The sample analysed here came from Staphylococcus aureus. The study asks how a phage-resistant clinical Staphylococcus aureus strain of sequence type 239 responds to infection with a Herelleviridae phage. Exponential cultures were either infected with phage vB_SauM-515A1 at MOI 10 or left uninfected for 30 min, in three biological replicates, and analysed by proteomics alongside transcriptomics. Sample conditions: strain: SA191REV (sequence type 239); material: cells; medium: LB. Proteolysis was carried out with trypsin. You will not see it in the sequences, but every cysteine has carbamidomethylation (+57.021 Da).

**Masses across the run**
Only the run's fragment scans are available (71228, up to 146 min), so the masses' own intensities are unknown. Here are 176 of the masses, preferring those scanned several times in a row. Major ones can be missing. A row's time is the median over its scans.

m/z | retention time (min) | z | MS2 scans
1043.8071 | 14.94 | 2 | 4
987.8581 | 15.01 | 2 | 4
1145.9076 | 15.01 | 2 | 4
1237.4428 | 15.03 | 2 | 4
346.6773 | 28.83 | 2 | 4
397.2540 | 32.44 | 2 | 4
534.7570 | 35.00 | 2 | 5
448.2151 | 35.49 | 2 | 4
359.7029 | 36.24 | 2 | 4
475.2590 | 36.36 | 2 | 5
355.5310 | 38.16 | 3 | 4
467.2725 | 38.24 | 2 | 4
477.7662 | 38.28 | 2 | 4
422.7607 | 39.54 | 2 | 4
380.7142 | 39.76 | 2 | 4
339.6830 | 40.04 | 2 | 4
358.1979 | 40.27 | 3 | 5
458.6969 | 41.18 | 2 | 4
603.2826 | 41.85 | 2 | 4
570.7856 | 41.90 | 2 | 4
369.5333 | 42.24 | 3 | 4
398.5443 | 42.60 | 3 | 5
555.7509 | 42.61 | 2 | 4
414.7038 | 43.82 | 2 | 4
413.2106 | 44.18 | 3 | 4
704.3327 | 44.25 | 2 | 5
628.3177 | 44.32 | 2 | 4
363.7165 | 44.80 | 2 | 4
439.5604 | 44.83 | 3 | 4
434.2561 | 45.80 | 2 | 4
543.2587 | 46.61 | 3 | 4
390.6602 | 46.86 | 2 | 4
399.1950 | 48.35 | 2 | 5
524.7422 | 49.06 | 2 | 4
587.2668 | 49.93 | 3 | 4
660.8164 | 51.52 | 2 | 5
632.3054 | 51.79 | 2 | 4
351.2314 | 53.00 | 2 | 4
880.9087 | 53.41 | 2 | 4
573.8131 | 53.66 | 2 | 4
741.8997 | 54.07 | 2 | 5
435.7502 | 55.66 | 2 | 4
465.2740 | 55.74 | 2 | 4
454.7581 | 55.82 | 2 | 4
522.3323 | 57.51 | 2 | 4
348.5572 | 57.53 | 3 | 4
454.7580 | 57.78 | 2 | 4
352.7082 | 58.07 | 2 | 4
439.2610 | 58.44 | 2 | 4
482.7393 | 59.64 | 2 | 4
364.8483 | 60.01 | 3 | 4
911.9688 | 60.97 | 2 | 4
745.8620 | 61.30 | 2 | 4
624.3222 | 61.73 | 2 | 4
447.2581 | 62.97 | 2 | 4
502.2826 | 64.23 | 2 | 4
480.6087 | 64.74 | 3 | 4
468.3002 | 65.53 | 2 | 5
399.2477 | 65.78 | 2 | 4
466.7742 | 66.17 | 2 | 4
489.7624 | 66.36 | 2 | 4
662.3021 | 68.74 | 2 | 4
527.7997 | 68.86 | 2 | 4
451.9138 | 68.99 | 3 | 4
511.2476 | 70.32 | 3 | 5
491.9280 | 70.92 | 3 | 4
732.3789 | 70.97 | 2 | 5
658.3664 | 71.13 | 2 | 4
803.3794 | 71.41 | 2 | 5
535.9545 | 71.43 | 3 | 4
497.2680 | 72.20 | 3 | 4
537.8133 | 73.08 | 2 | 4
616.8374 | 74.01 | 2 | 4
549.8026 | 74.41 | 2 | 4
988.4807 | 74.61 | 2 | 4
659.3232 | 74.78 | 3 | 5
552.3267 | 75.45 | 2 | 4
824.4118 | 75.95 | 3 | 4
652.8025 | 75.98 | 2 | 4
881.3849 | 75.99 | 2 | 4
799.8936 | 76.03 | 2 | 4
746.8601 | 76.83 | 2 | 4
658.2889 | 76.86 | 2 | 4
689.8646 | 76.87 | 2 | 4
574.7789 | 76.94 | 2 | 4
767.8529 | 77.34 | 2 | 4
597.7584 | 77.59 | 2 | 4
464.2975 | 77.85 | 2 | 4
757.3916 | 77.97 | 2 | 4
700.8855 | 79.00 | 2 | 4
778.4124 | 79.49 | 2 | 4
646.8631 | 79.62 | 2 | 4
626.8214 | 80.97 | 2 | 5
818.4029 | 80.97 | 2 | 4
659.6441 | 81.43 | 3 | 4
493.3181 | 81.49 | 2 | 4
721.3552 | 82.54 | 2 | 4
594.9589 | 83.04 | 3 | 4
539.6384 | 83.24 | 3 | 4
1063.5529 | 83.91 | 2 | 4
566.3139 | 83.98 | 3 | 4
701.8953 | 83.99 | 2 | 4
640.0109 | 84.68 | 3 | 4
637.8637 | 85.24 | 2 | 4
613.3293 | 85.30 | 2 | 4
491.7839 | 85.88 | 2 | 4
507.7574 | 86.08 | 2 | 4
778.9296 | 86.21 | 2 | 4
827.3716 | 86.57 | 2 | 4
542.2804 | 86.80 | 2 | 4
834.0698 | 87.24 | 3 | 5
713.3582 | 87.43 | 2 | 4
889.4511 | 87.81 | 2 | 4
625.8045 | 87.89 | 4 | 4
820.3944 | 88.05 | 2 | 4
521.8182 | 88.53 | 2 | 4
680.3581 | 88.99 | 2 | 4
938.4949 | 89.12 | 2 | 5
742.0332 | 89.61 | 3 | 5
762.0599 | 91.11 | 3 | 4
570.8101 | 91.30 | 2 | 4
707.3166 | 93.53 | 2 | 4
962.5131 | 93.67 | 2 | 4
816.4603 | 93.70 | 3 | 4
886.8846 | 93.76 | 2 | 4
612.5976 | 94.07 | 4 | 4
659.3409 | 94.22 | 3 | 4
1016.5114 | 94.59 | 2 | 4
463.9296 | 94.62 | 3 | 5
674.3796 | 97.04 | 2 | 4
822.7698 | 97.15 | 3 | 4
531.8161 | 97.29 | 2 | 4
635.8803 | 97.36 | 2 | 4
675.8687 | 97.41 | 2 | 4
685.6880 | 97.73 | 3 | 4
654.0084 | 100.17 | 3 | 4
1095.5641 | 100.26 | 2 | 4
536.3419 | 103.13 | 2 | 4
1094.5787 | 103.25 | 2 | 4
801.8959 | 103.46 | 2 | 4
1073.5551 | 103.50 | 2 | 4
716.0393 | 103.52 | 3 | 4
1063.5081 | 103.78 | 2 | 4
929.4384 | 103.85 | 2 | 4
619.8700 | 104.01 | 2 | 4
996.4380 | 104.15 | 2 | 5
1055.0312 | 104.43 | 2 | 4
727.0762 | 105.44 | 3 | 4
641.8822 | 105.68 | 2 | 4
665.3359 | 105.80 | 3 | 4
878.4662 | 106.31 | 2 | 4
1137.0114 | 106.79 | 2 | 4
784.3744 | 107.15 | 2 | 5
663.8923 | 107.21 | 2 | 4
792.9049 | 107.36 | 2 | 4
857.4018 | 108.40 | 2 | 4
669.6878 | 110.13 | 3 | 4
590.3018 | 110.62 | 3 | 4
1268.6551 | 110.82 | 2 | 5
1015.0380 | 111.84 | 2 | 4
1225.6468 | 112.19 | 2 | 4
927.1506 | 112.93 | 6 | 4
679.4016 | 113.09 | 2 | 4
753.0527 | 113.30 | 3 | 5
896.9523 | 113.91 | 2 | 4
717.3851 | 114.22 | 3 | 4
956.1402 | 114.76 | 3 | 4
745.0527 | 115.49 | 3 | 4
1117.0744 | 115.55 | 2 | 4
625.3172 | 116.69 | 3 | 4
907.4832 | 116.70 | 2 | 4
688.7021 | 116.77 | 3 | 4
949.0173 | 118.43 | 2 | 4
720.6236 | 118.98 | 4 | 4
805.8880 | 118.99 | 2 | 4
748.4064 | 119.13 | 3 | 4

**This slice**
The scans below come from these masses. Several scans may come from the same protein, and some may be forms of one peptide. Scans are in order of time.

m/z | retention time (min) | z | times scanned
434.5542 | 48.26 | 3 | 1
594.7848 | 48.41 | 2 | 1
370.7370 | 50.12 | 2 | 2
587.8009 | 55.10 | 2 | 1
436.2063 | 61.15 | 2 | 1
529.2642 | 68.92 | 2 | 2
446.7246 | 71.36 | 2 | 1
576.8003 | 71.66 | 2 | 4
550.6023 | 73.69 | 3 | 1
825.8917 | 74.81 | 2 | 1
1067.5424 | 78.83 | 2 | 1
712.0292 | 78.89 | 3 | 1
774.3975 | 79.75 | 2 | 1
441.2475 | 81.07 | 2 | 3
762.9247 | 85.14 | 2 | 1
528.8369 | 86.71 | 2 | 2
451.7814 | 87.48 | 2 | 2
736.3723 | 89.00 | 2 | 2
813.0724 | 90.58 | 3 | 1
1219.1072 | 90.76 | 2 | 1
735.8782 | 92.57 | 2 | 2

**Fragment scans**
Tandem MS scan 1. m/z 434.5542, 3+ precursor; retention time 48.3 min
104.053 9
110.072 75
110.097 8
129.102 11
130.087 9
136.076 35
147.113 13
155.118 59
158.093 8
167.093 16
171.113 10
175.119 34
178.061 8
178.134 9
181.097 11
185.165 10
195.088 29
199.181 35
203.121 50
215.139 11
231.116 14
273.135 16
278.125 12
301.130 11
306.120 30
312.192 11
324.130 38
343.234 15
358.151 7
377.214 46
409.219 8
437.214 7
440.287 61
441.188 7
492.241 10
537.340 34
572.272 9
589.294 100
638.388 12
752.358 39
Assigned peaks: 175.119 -> y1; 377.214 -> y3; 492.241 -> y4; 589.294 -> y5; 752.358 -> y6; 158.093 -> y1-NH3; 572.272 -> y5-NH3; 199.181 -> a2; 167.093 -> internal GH-CO; 195.088 -> internal GH; 273.135 -> internal HY-CO; 301.130 -> internal HY; 306.120 -> internal EGH-H2O; 324.130 -> internal EGH; 358.151 -> internal GHY; 437.214 -> internal LEGH; 110.072 -> H immonium; 136.076 -> Y immonium
Peptide candidates:
1. LLEGHYPDTTR 0.99
Probably mixed in: VMTPPPVK (2+, m/z 434.75): 147.113 -> y1; 231.116 -> b2; 343.234 -> y3; 440.287 -> y4; 537.340 -> y5; 638.388 -> y6

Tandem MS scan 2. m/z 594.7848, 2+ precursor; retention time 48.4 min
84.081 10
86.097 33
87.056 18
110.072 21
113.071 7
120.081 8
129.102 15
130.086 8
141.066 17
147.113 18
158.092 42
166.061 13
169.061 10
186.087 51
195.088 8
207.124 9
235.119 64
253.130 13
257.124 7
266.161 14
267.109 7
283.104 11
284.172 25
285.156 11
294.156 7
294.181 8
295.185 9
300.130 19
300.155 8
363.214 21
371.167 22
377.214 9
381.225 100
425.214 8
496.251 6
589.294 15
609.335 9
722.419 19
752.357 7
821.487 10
Compared with scan 1, this peptide measures about 113.09 Da lighter. Recurring here: that scan's y3, y5 and y6.
Assigned peaks: 377.214 -> y3; 589.294 -> y5; 752.357 -> y6; 300.155 -> b3; 158.092 -> y1-NH3; 86.097 -> L/I immonium; 110.072 -> H immonium
Peptide candidates:
1. LEGHYPDTTR 0.65

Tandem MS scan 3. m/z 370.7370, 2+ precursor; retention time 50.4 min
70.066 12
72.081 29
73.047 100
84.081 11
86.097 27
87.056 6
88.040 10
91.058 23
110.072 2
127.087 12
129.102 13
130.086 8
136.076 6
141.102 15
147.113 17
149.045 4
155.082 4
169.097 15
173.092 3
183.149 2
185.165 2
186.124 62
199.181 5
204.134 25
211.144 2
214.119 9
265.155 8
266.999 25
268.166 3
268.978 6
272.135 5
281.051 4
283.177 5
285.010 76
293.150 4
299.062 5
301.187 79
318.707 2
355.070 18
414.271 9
Assigned peaks: 147.113 -> y1; 204.134 -> y2; 301.187 -> y3; 414.271 -> y4; 214.119 -> b2; 129.102 -> y1-H2O; 130.086 -> y1-NH3; 283.177 -> y3-H2O; 87.056 -> a1; 186.124 -> a2; 127.087 -> internal PG-CO; 155.082 -> internal PG; 183.149 -> internal IP-CO; 211.144 -> internal IP; 268.166 -> internal IPG; 70.066 -> P immonium; 72.081 -> V immonium; 84.081 -> K-NH3 immonium; 86.097 -> L/I immonium
Peptide candidates:
1. NVIIPGK 0.99

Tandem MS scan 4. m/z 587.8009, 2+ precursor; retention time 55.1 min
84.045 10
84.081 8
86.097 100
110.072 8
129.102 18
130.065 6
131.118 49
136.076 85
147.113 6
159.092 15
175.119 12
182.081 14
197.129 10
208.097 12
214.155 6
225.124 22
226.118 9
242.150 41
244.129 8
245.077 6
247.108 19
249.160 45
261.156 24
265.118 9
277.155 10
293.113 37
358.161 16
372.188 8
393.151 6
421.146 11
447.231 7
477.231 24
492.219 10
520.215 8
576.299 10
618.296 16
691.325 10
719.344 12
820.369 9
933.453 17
Assigned peaks: 147.113 -> y1; 261.156 -> y2; 477.231 -> y4; 576.299 -> y5; 691.325 -> y6; 820.369 -> y7; 933.453 -> y8; 242.150 -> b2; 129.102 -> y1-H2O; 244.129 -> y2-NH3; 372.188 -> y3-H2O; 225.124 -> b2-NH3; 214.155 -> a2; 358.161 -> internal LED; 84.045 -> E-H2O immonium; 84.081 -> K-NH3 immonium; 86.097 -> L/I immonium
Peptide candidates:
1. LQLEDVSENK 0.99

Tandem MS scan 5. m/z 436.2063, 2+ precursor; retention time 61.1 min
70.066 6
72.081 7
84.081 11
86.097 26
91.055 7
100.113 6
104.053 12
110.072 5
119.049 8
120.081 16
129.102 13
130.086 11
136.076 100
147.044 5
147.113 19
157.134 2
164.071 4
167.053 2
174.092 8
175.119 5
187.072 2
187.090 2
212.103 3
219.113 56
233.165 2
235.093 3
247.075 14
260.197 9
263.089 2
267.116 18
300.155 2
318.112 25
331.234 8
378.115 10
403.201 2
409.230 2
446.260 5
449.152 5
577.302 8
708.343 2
Assigned peaks: 147.113 -> y1; 260.197 -> y2; 331.234 -> y3; 446.260 -> y4; 577.302 -> y5; 708.343 -> y6; 129.102 -> y1-H2O; 130.086 -> y1-NH3; 267.116 -> a2; 187.072 -> internal DA; 235.093 -> internal MM-CO; 247.075 -> internal MD; 263.089 -> internal MM; 300.155 -> internal DAL; 318.112 -> internal MDA; 378.115 -> internal MMD; 449.152 -> internal MMDA; 84.081 -> K-NH3 immonium; 86.097 -> L/I immonium; 104.053 -> M immonium; 136.076 -> Y immonium
Peptide candidates:
1. YMMDALK 0.99

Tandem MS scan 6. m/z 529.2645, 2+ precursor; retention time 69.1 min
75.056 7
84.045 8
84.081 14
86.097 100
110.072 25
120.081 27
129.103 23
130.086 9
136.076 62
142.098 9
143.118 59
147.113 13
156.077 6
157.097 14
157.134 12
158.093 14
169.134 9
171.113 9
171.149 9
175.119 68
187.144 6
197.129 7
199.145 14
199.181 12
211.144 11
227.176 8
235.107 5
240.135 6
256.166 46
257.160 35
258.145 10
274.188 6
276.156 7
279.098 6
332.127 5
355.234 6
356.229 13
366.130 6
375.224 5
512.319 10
Assigned peaks: 147.113 -> y1; 276.156 -> y2; 375.224 -> y3; 171.113 -> b2; 129.103 -> y1-H2O; 130.086 -> y1-NH3; 258.145 -> y2-H2O; 143.118 -> a2; 235.107 -> internal SF; 279.098 -> internal YD; 366.130 -> internal YDS; 84.045 -> E-H2O immonium; 84.081 -> K-NH3 immonium; 86.097 -> L/I immonium; 120.081 -> F immonium; 136.076 -> Y immonium
Peptide candidates:
1. GIYDSFVEK 0.99

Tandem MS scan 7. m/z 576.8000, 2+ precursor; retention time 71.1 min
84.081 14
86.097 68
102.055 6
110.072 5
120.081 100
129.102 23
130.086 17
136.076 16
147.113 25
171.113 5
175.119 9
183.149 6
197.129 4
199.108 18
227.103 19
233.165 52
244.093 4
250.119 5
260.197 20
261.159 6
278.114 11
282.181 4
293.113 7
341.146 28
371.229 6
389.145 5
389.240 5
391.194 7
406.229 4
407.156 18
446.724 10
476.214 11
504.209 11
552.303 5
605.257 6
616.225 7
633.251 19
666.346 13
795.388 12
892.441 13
Assigned peaks: 147.113 -> y1; 260.197 -> y2; 389.240 -> y3; 552.303 -> y4; 666.346 -> y5; 795.388 -> y6; 892.441 -> y7; 446.724 -> y7 2+; 261.159 -> b2; 129.102 -> y1-H2O; 130.086 -> y1-NH3; 371.229 -> y3-H2O; 233.165 -> a2; 199.108 -> internal PE-CO; 227.103 -> internal PE; 244.093 -> internal EN; 250.119 -> internal NY-CO; 278.114 -> internal NY; 293.113 -> internal YE; 341.146 -> internal PEN; 389.145 -> internal ENY-H2O; 407.156 -> internal ENY; 504.209 -> internal PENY; 633.251 -> internal PENYE; 84.081 -> K-NH3 immonium; 86.097 -> L/I immonium; 102.055 -> E immonium; 120.081 -> F immonium; 136.076 -> Y immonium
Peptide candidates:
1. LFPENYEIK 0.99

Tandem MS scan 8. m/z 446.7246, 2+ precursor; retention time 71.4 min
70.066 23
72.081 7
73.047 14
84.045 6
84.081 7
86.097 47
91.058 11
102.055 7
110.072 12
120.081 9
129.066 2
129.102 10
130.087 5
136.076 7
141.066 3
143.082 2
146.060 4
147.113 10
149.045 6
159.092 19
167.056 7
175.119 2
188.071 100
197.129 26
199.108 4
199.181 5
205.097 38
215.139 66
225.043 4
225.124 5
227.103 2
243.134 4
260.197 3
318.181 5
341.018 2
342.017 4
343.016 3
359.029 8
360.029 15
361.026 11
Assigned peaks: no ion series assigned
Peptide candidates: no peptide assigned

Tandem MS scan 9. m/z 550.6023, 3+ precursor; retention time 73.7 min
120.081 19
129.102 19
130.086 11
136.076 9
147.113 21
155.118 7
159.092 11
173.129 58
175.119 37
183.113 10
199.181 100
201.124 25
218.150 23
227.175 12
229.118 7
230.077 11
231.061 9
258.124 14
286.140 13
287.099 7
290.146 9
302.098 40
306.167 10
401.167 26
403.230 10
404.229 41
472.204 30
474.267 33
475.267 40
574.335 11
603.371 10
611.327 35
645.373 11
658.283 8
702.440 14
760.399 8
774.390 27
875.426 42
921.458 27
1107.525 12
Assigned peaks: 175.119 -> y1; 290.146 -> y2; 403.230 -> y3; 474.267 -> y4; 611.327 -> y5; 306.167 -> y5 2+; 774.390 -> y6; 921.458 -> y7; 1107.525 -> y9; 201.124 -> b2; 183.113 -> b2-H2O; 173.129 -> a2; 287.099 -> internal DNG; 120.081 -> F immonium; 136.076 -> Y immonium
Peptide candidates:
1. LSIDNGEFYHAIDR 0.99

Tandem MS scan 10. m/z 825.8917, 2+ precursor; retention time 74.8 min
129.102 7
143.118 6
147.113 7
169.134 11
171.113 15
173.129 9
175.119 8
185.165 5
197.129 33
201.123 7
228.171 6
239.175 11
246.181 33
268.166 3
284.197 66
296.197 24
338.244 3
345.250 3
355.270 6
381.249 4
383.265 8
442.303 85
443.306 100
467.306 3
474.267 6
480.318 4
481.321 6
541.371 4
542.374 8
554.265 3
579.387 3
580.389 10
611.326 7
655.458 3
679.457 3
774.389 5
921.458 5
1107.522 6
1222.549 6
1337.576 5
Against scan 9, this peptide measures about 0.98 Da heavier. Recurring here: that scan's b2, y1, y4, y5, y6, y7 and y9.
Assigned peaks: 175.119 -> y1; 474.267 -> y4; 611.326 -> y5; 774.389 -> y6; 921.458 -> y7; 1107.522 -> y9; 554.265 -> y9 2+; 1222.549 -> y10; 1337.576 -> y11; 201.123 -> b2; 296.197 -> b3-H2O; 173.129 -> a2
Peptide candidates:
1. LSIDN[+0.9840]GEFYHAIDR 0.99

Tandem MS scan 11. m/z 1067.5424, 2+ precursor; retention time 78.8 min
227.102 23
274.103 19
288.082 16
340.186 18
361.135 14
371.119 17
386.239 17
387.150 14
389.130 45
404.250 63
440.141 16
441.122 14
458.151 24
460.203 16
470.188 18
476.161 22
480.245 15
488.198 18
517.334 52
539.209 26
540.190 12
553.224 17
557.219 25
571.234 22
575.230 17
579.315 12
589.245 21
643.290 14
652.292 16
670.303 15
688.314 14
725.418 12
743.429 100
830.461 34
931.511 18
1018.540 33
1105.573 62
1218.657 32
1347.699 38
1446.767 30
Assigned peaks: 404.250 -> y4; 517.334 -> y5; 743.429 -> y7; 830.461 -> y8; 931.511 -> y9; 1018.540 -> y10; 1105.573 -> y11; 1218.657 -> y12; 1347.699 -> y13; 1446.767 -> y14; 589.245 -> b6; 688.314 -> b7; 386.239 -> y4-H2O; 725.418 -> y7-H2O; 571.234 -> b6-H2O; 670.303 -> b7-H2O; 227.102 -> internal PE; 274.103 -> internal TGD; 288.082 -> internal GDD; 340.186 -> internal PEI; 361.135 -> internal STGD; 387.150 -> internal GDDV; 389.130 -> internal TGDD
Peptide candidates:
1. LSTGDDVVELSSTSPEIGTVK 0.99

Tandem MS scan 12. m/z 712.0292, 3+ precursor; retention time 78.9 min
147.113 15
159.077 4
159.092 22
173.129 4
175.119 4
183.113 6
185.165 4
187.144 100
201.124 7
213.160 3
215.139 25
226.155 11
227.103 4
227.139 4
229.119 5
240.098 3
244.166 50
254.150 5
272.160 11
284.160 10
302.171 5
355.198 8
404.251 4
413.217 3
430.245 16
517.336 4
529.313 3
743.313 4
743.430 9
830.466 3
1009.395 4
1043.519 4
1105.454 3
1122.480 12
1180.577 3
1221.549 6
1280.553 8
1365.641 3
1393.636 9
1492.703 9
The same neutral mass as scan 11, at another charge and at about the same time. Recurring here: scan 11's y4, y5, y7 and y8.
Assigned peaks: 147.113 -> y1; 404.251 -> y4; 517.336 -> y5; 743.430 -> y7; 830.466 -> y8; 201.124 -> b2; 302.171 -> b3; 183.113 -> b2-H2O; 284.160 -> b3-H2O; 173.129 -> a2
Peptide candidates:
1. LSTGDDVVELSSTSPEIGTVK 0.90

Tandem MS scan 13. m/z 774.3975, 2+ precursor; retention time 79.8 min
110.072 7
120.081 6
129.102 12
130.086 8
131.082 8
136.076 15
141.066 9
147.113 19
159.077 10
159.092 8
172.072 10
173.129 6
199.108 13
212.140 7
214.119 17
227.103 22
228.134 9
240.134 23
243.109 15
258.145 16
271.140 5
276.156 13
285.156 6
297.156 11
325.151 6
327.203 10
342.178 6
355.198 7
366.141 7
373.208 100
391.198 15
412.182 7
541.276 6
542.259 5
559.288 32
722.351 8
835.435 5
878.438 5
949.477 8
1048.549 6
Assigned peaks: 147.113 -> y1; 276.156 -> y2; 373.208 -> y3; 559.288 -> y4; 722.351 -> y5; 835.435 -> y6; 949.477 -> y7; 1048.549 -> y8; 159.077 -> b2; 258.145 -> b3; 129.102 -> y1-H2O; 130.086 -> y1-NH3; 355.198 -> y3-H2O; 541.276 -> y4-H2O; 542.259 -> y4-NH3; 141.066 -> b2-H2O; 240.134 -> b3-H2O; 412.182 -> b5-NH3; 131.082 -> a2; 172.072 -> internal NG; 199.108 -> internal PE-CO; 214.119 -> internal VN; 227.103 -> internal PE; 228.134 -> internal NL; 243.109 -> internal NGA; 271.140 -> internal VNG; 285.156 -> internal AVN; 327.203 -> internal VNL; 342.178 -> internal VNGA; 391.198 -> internal NLY; 136.076 -> Y immonium; 159.092 -> W immonium
Peptide candidates:
1. GTVNGAVNLYWPEK 0.99

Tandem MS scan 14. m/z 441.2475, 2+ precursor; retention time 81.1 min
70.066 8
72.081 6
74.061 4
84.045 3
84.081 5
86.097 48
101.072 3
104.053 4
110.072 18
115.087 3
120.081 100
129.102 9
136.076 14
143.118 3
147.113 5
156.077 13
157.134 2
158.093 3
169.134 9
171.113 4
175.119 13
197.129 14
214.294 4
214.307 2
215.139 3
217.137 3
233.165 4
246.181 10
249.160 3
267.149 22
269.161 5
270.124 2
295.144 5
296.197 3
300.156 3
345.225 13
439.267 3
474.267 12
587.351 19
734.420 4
Assigned peaks: 175.119 -> y1; 345.225 -> y3; 474.267 -> y4; 587.351 -> y5; 734.420 -> y6; 295.144 -> b2; 158.093 -> y1-NH3; 267.149 -> a2; 143.118 -> internal GL-CO; 171.113 -> internal GL; 300.156 -> internal IEG; 84.045 -> E-H2O immonium; 86.097 -> L/I immonium; 120.081 -> F immonium
Peptide candidates:
1. FFIEGLR 0.85

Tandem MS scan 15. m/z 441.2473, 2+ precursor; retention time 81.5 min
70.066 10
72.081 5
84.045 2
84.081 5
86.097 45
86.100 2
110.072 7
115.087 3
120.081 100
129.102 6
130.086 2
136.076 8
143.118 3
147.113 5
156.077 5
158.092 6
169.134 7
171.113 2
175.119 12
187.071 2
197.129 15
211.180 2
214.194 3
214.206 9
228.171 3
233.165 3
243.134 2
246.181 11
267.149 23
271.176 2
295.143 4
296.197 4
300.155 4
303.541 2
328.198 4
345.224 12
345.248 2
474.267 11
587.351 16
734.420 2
Same precursor as scan 14 and at about the same time. Recurring here: that scan's b2, y1, y3, y4, y5 and y6.
Assigned peaks: 175.119 -> y1; 345.224 -> y3; 474.267 -> y4; 587.351 -> y5; 734.420 -> y6; 295.143 -> b2; 158.092 -> y1-NH3; 271.176 -> y2-NH3; 328.198 -> y3-NH3; 267.149 -> a2; 143.118 -> internal GL-CO; 171.113 -> internal GL; 187.071 -> internal EG; 243.134 -> internal IE; 300.155 -> internal IEG; 84.045 -> E-H2O immonium; 86.097 -> L/I immonium; 120.081 -> F immonium
Peptide candidates:
1. FFIEGLR 0.90

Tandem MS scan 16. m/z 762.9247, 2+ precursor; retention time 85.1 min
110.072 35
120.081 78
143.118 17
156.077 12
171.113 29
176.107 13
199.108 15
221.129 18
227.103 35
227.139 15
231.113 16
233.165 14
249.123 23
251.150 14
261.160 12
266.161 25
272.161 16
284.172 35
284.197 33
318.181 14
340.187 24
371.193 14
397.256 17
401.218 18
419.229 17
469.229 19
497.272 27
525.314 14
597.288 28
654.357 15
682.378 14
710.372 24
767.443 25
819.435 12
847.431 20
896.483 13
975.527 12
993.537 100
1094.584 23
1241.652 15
Assigned peaks: 284.172 -> y2; 397.256 -> y3; 525.314 -> y4; 654.357 -> y5; 767.443 -> y6; 896.483 -> y7; 993.537 -> y8; 497.272 -> y8 2+; 1094.584 -> y9; 1241.652 -> y10; 171.113 -> b2; 284.197 -> b3; 266.161 -> y2-H2O; 975.527 -> y8-H2O; 143.118 -> a2; 199.108 -> internal TP; 221.129 -> internal FT-CO; 227.103 -> internal PE; 231.113 -> internal FT-H2O; 233.165 -> internal IF-CO; 249.123 -> internal FT; 251.150 -> internal LH; 261.160 -> internal IF; 318.181 -> internal GIF; 340.187 -> internal PEL; 371.193 -> internal LEQ; 419.229 -> internal GIFT; 469.229 -> internal PELE; 597.288 -> internal PELEQ; 710.372 -> internal PELEQL; 110.072 -> H immonium; 120.081 -> F immonium
Peptide candidates:
1. LGIFTPELEQLHK 0.99

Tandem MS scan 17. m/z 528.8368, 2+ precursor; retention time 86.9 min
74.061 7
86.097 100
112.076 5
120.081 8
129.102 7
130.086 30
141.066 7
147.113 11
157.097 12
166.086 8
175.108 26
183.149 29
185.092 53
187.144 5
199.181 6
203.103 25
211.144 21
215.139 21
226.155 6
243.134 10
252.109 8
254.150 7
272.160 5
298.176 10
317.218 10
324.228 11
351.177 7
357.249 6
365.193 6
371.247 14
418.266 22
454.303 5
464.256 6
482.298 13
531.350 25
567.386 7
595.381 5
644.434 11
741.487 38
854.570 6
Assigned peaks: 147.113 -> y1; 317.218 -> y3; 418.266 -> y4; 531.350 -> y5; 644.434 -> y6; 741.487 -> y7; 371.247 -> y7 2+; 854.570 -> y8; 203.103 -> b2; 129.102 -> y1-H2O; 130.086 -> y1-NH3; 185.092 -> b2-H2O; 298.176 -> b3-H2O; 74.061 -> a1; 175.108 -> a2; 183.149 -> internal LP-CO; 187.144 -> internal TL-CO; 211.144 -> internal LP; 215.139 -> internal TL; 254.150 -> internal LTG-H2O; 272.160 -> internal LTG; 324.228 -> internal LPI; 482.298 -> internal PILTG; 595.381 -> internal PILTGI; 86.097 -> L/I immonium
Peptide candidates:
1. TTLPILTGIK 0.99

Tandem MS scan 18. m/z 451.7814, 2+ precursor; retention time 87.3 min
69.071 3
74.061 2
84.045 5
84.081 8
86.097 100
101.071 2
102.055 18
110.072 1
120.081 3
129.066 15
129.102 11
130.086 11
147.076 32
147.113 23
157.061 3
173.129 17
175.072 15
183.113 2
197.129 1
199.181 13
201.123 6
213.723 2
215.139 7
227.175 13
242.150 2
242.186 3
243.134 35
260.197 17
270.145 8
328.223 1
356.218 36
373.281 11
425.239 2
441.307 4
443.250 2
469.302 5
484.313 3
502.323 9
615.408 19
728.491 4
Assigned peaks: 147.113 -> y1; 260.197 -> y2; 373.281 -> y3; 502.323 -> y4; 615.408 -> y5; 728.491 -> y6; 175.072 -> b2; 129.102 -> y1-H2O; 130.086 -> y1-NH3; 242.186 -> y2-H2O; 484.313 -> y4-H2O; 157.061 -> b2-H2O; 270.145 -> b3-H2O; 147.076 -> a2; 173.129 -> internal SI-CO; 183.113 -> internal SI-H2O; 199.181 -> internal IL-CO; 201.123 -> internal SI; 215.139 -> internal LE-CO; 227.175 -> internal IL; 243.134 -> internal LE; 356.218 -> internal ILE; 443.250 -> internal SILE; 469.302 -> internal ILEL; 84.045 -> E-H2O immonium; 84.081 -> K-NH3 immonium; 86.097 -> L/I immonium; 102.055 -> E immonium
Peptide candidates:
1. SSILELIK 0.99

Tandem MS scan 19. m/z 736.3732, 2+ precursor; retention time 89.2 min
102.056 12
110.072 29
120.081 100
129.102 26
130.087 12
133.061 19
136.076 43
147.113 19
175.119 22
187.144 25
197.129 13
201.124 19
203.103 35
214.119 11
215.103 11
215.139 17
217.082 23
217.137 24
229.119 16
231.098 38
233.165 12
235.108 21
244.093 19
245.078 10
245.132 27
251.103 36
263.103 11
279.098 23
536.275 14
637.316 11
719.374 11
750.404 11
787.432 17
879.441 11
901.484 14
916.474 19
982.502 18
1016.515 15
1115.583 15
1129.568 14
Assigned peaks: no ion series assigned
Peptide candidates: not identified

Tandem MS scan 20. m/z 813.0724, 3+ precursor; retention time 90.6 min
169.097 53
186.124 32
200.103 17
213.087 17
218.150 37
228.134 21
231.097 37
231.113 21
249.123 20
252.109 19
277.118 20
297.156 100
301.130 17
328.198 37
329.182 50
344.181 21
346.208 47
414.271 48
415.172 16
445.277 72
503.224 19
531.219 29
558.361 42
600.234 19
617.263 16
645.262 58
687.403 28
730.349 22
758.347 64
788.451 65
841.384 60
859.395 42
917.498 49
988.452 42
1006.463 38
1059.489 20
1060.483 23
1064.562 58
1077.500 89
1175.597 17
Assigned peaks: 218.150 -> y2; 346.208 -> y3; 445.277 -> y4; 558.361 -> y5; 687.403 -> y6; 788.451 -> y7; 917.498 -> y8; 1064.562 -> y9; 231.097 -> b2; 531.219 -> b4; 645.262 -> b5; 758.347 -> b6; 859.395 -> b7; 1006.463 -> b8; 1077.500 -> b9; 328.198 -> y3-H2O; 329.182 -> y3-NH3; 1175.597 -> y10-NH3; 213.087 -> b2-H2O; 841.384 -> b7-H2O; 988.452 -> b8-H2O; 1059.489 -> b9-H2O; 1060.483 -> b9-NH3; 503.224 -> a4; 730.349 -> a6; 169.097 -> internal AP; 200.103 -> internal AQ; 228.134 -> internal NL; 231.113 -> internal TF-H2O; 249.123 -> internal TF; 252.109 -> internal HN; 277.118 -> internal FE; 297.156 -> internal PAQ; 301.130 -> internal YH; 344.181 -> internal TEI; 415.172 -> internal YHN
Peptide candidates:
1. TEYHNLTFAPAQFETEIVQAK 0.99

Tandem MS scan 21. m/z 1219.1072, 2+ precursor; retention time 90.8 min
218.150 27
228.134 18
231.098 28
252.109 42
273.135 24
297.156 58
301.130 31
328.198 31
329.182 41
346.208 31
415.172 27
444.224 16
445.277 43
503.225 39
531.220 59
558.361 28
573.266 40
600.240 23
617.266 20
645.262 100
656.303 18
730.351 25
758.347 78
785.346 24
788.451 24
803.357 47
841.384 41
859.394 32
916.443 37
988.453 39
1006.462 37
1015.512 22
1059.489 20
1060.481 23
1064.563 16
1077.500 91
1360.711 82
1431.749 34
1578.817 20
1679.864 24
The same neutral mass as scan 20, in a different charge state and at about the same time. Shared peaks include that scan's b8, b9, y2, y3, y4, y5, y7 and y9.
Assigned peaks: 218.150 -> y2; 346.208 -> y3; 445.277 -> y4; 558.361 -> y5; 788.451 -> y7; 1064.563 -> y9; 1360.711 -> y12; 1431.749 -> y13; 1578.817 -> y14; 1679.864 -> y15; 231.098 -> b2; 531.220 -> b4; 645.262 -> b5; 758.347 -> b6; 859.394 -> b7; 1006.462 -> b8; 1077.500 -> b9; 328.198 -> y3-H2O; 329.182 -> y3-NH3; 841.384 -> b7-H2O; 988.453 -> b8-H2O; 1059.489 -> b9-H2O; 1060.481 -> b9-NH3; 503.225 -> a4; 617.266 -> a5; 730.351 -> a6; 228.134 -> internal NL; 252.109 -> internal HN; 273.135 -> internal YH-CO; 297.156 -> internal PAQ; 301.130 -> internal YH; 415.172 -> internal YHN; 444.224 -> internal PAQF; 573.266 -> internal PAQFE
Peptide candidates:
1. TEYHNLTFAPAQFETEIVQAK 0.99

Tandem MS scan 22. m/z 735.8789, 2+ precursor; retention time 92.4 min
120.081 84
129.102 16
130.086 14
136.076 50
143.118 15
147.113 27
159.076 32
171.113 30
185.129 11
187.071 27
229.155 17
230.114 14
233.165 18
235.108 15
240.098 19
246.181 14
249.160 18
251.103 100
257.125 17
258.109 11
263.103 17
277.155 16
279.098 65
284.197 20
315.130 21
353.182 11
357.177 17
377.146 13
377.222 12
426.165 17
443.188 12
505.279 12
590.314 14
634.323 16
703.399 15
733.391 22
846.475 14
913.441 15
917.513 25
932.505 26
Assigned peaks: 147.113 -> y1; 590.314 -> y5; 703.399 -> y6; 932.505 -> y8; 279.098 -> b2; 426.165 -> b3; 129.102 -> y1-H2O; 130.086 -> y1-NH3; 251.103 -> a2; 230.114 -> internal TQ; 120.081 -> F immonium; 136.076 -> Y immonium
Peptide candidates:
1. DYFITQLNDTLK 0.99

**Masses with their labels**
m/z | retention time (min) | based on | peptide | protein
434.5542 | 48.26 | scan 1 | LLEGHYPDTTR | dnaN
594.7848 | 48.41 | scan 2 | LEGHYPDTTR (uncertain) | dnaN, if the peptide is right
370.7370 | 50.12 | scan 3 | NVIIPGK | dnaN
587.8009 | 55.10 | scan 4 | LQLEDVSENK | dnaN
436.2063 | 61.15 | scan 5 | YMMDALK | dnaN
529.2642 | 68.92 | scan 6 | GIYDSFVEK | Glucokinase (A0A6B0CAW9)
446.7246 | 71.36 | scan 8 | no label | -
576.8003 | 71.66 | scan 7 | LFPENYEIK | dnaN
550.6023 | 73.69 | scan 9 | LSIDNGEFYHAIDR | dnaN
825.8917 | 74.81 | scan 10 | LSIDN[+0.9840]GEFYHAIDR | dnaN
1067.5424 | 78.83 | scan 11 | LSTGDDVVELSSTSPEIGTVK | dnaN
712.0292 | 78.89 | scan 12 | LSTGDDVVELSSTSPEIGTVK | dnaN
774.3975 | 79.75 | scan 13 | GTVNGAVNLYWPEK | Glucokinase (A0A6B0CAW9)
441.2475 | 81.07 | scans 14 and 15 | FFIEGLR | lgt
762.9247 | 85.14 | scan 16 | LGIFTPELEQLHK | Glucokinase (A0A6B0CAW9)
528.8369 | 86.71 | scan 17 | TTLPILTGIK | dnaN
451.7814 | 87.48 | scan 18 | SSILELIK | Glucokinase (A0A6B0CAW9)
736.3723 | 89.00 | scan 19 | no label | -
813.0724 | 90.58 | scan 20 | TEYHNLTFAPAQFETEIVQAK | Glucokinase (A0A6B0CAW9)
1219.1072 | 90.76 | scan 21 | TEYHNLTFAPAQFETEIVQAK | Glucokinase (A0A6B0CAW9)
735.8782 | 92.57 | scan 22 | DYFITQLNDTLK | dnaN

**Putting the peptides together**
- Scans 1, 3, 4, 5, 7, 9, 10, 11, 12, 17 and 22: 9 peptides of Beta sliding clamp (dnaN, P0A024). These scans cover residues 9-20, 26-35, 190-206, 244-277, 292-312 and 333-339 of its 377 residues. Scan 2 may belong here too.
- Scans 6, 13, 16, 18, 20 and 21: 5 peptides of Glucokinase (GO941_07510, A0A6B0CAW9). These scans cover residues 17-29, 47-55, 82-95, 210-217 and 283-303 of its 328 residues.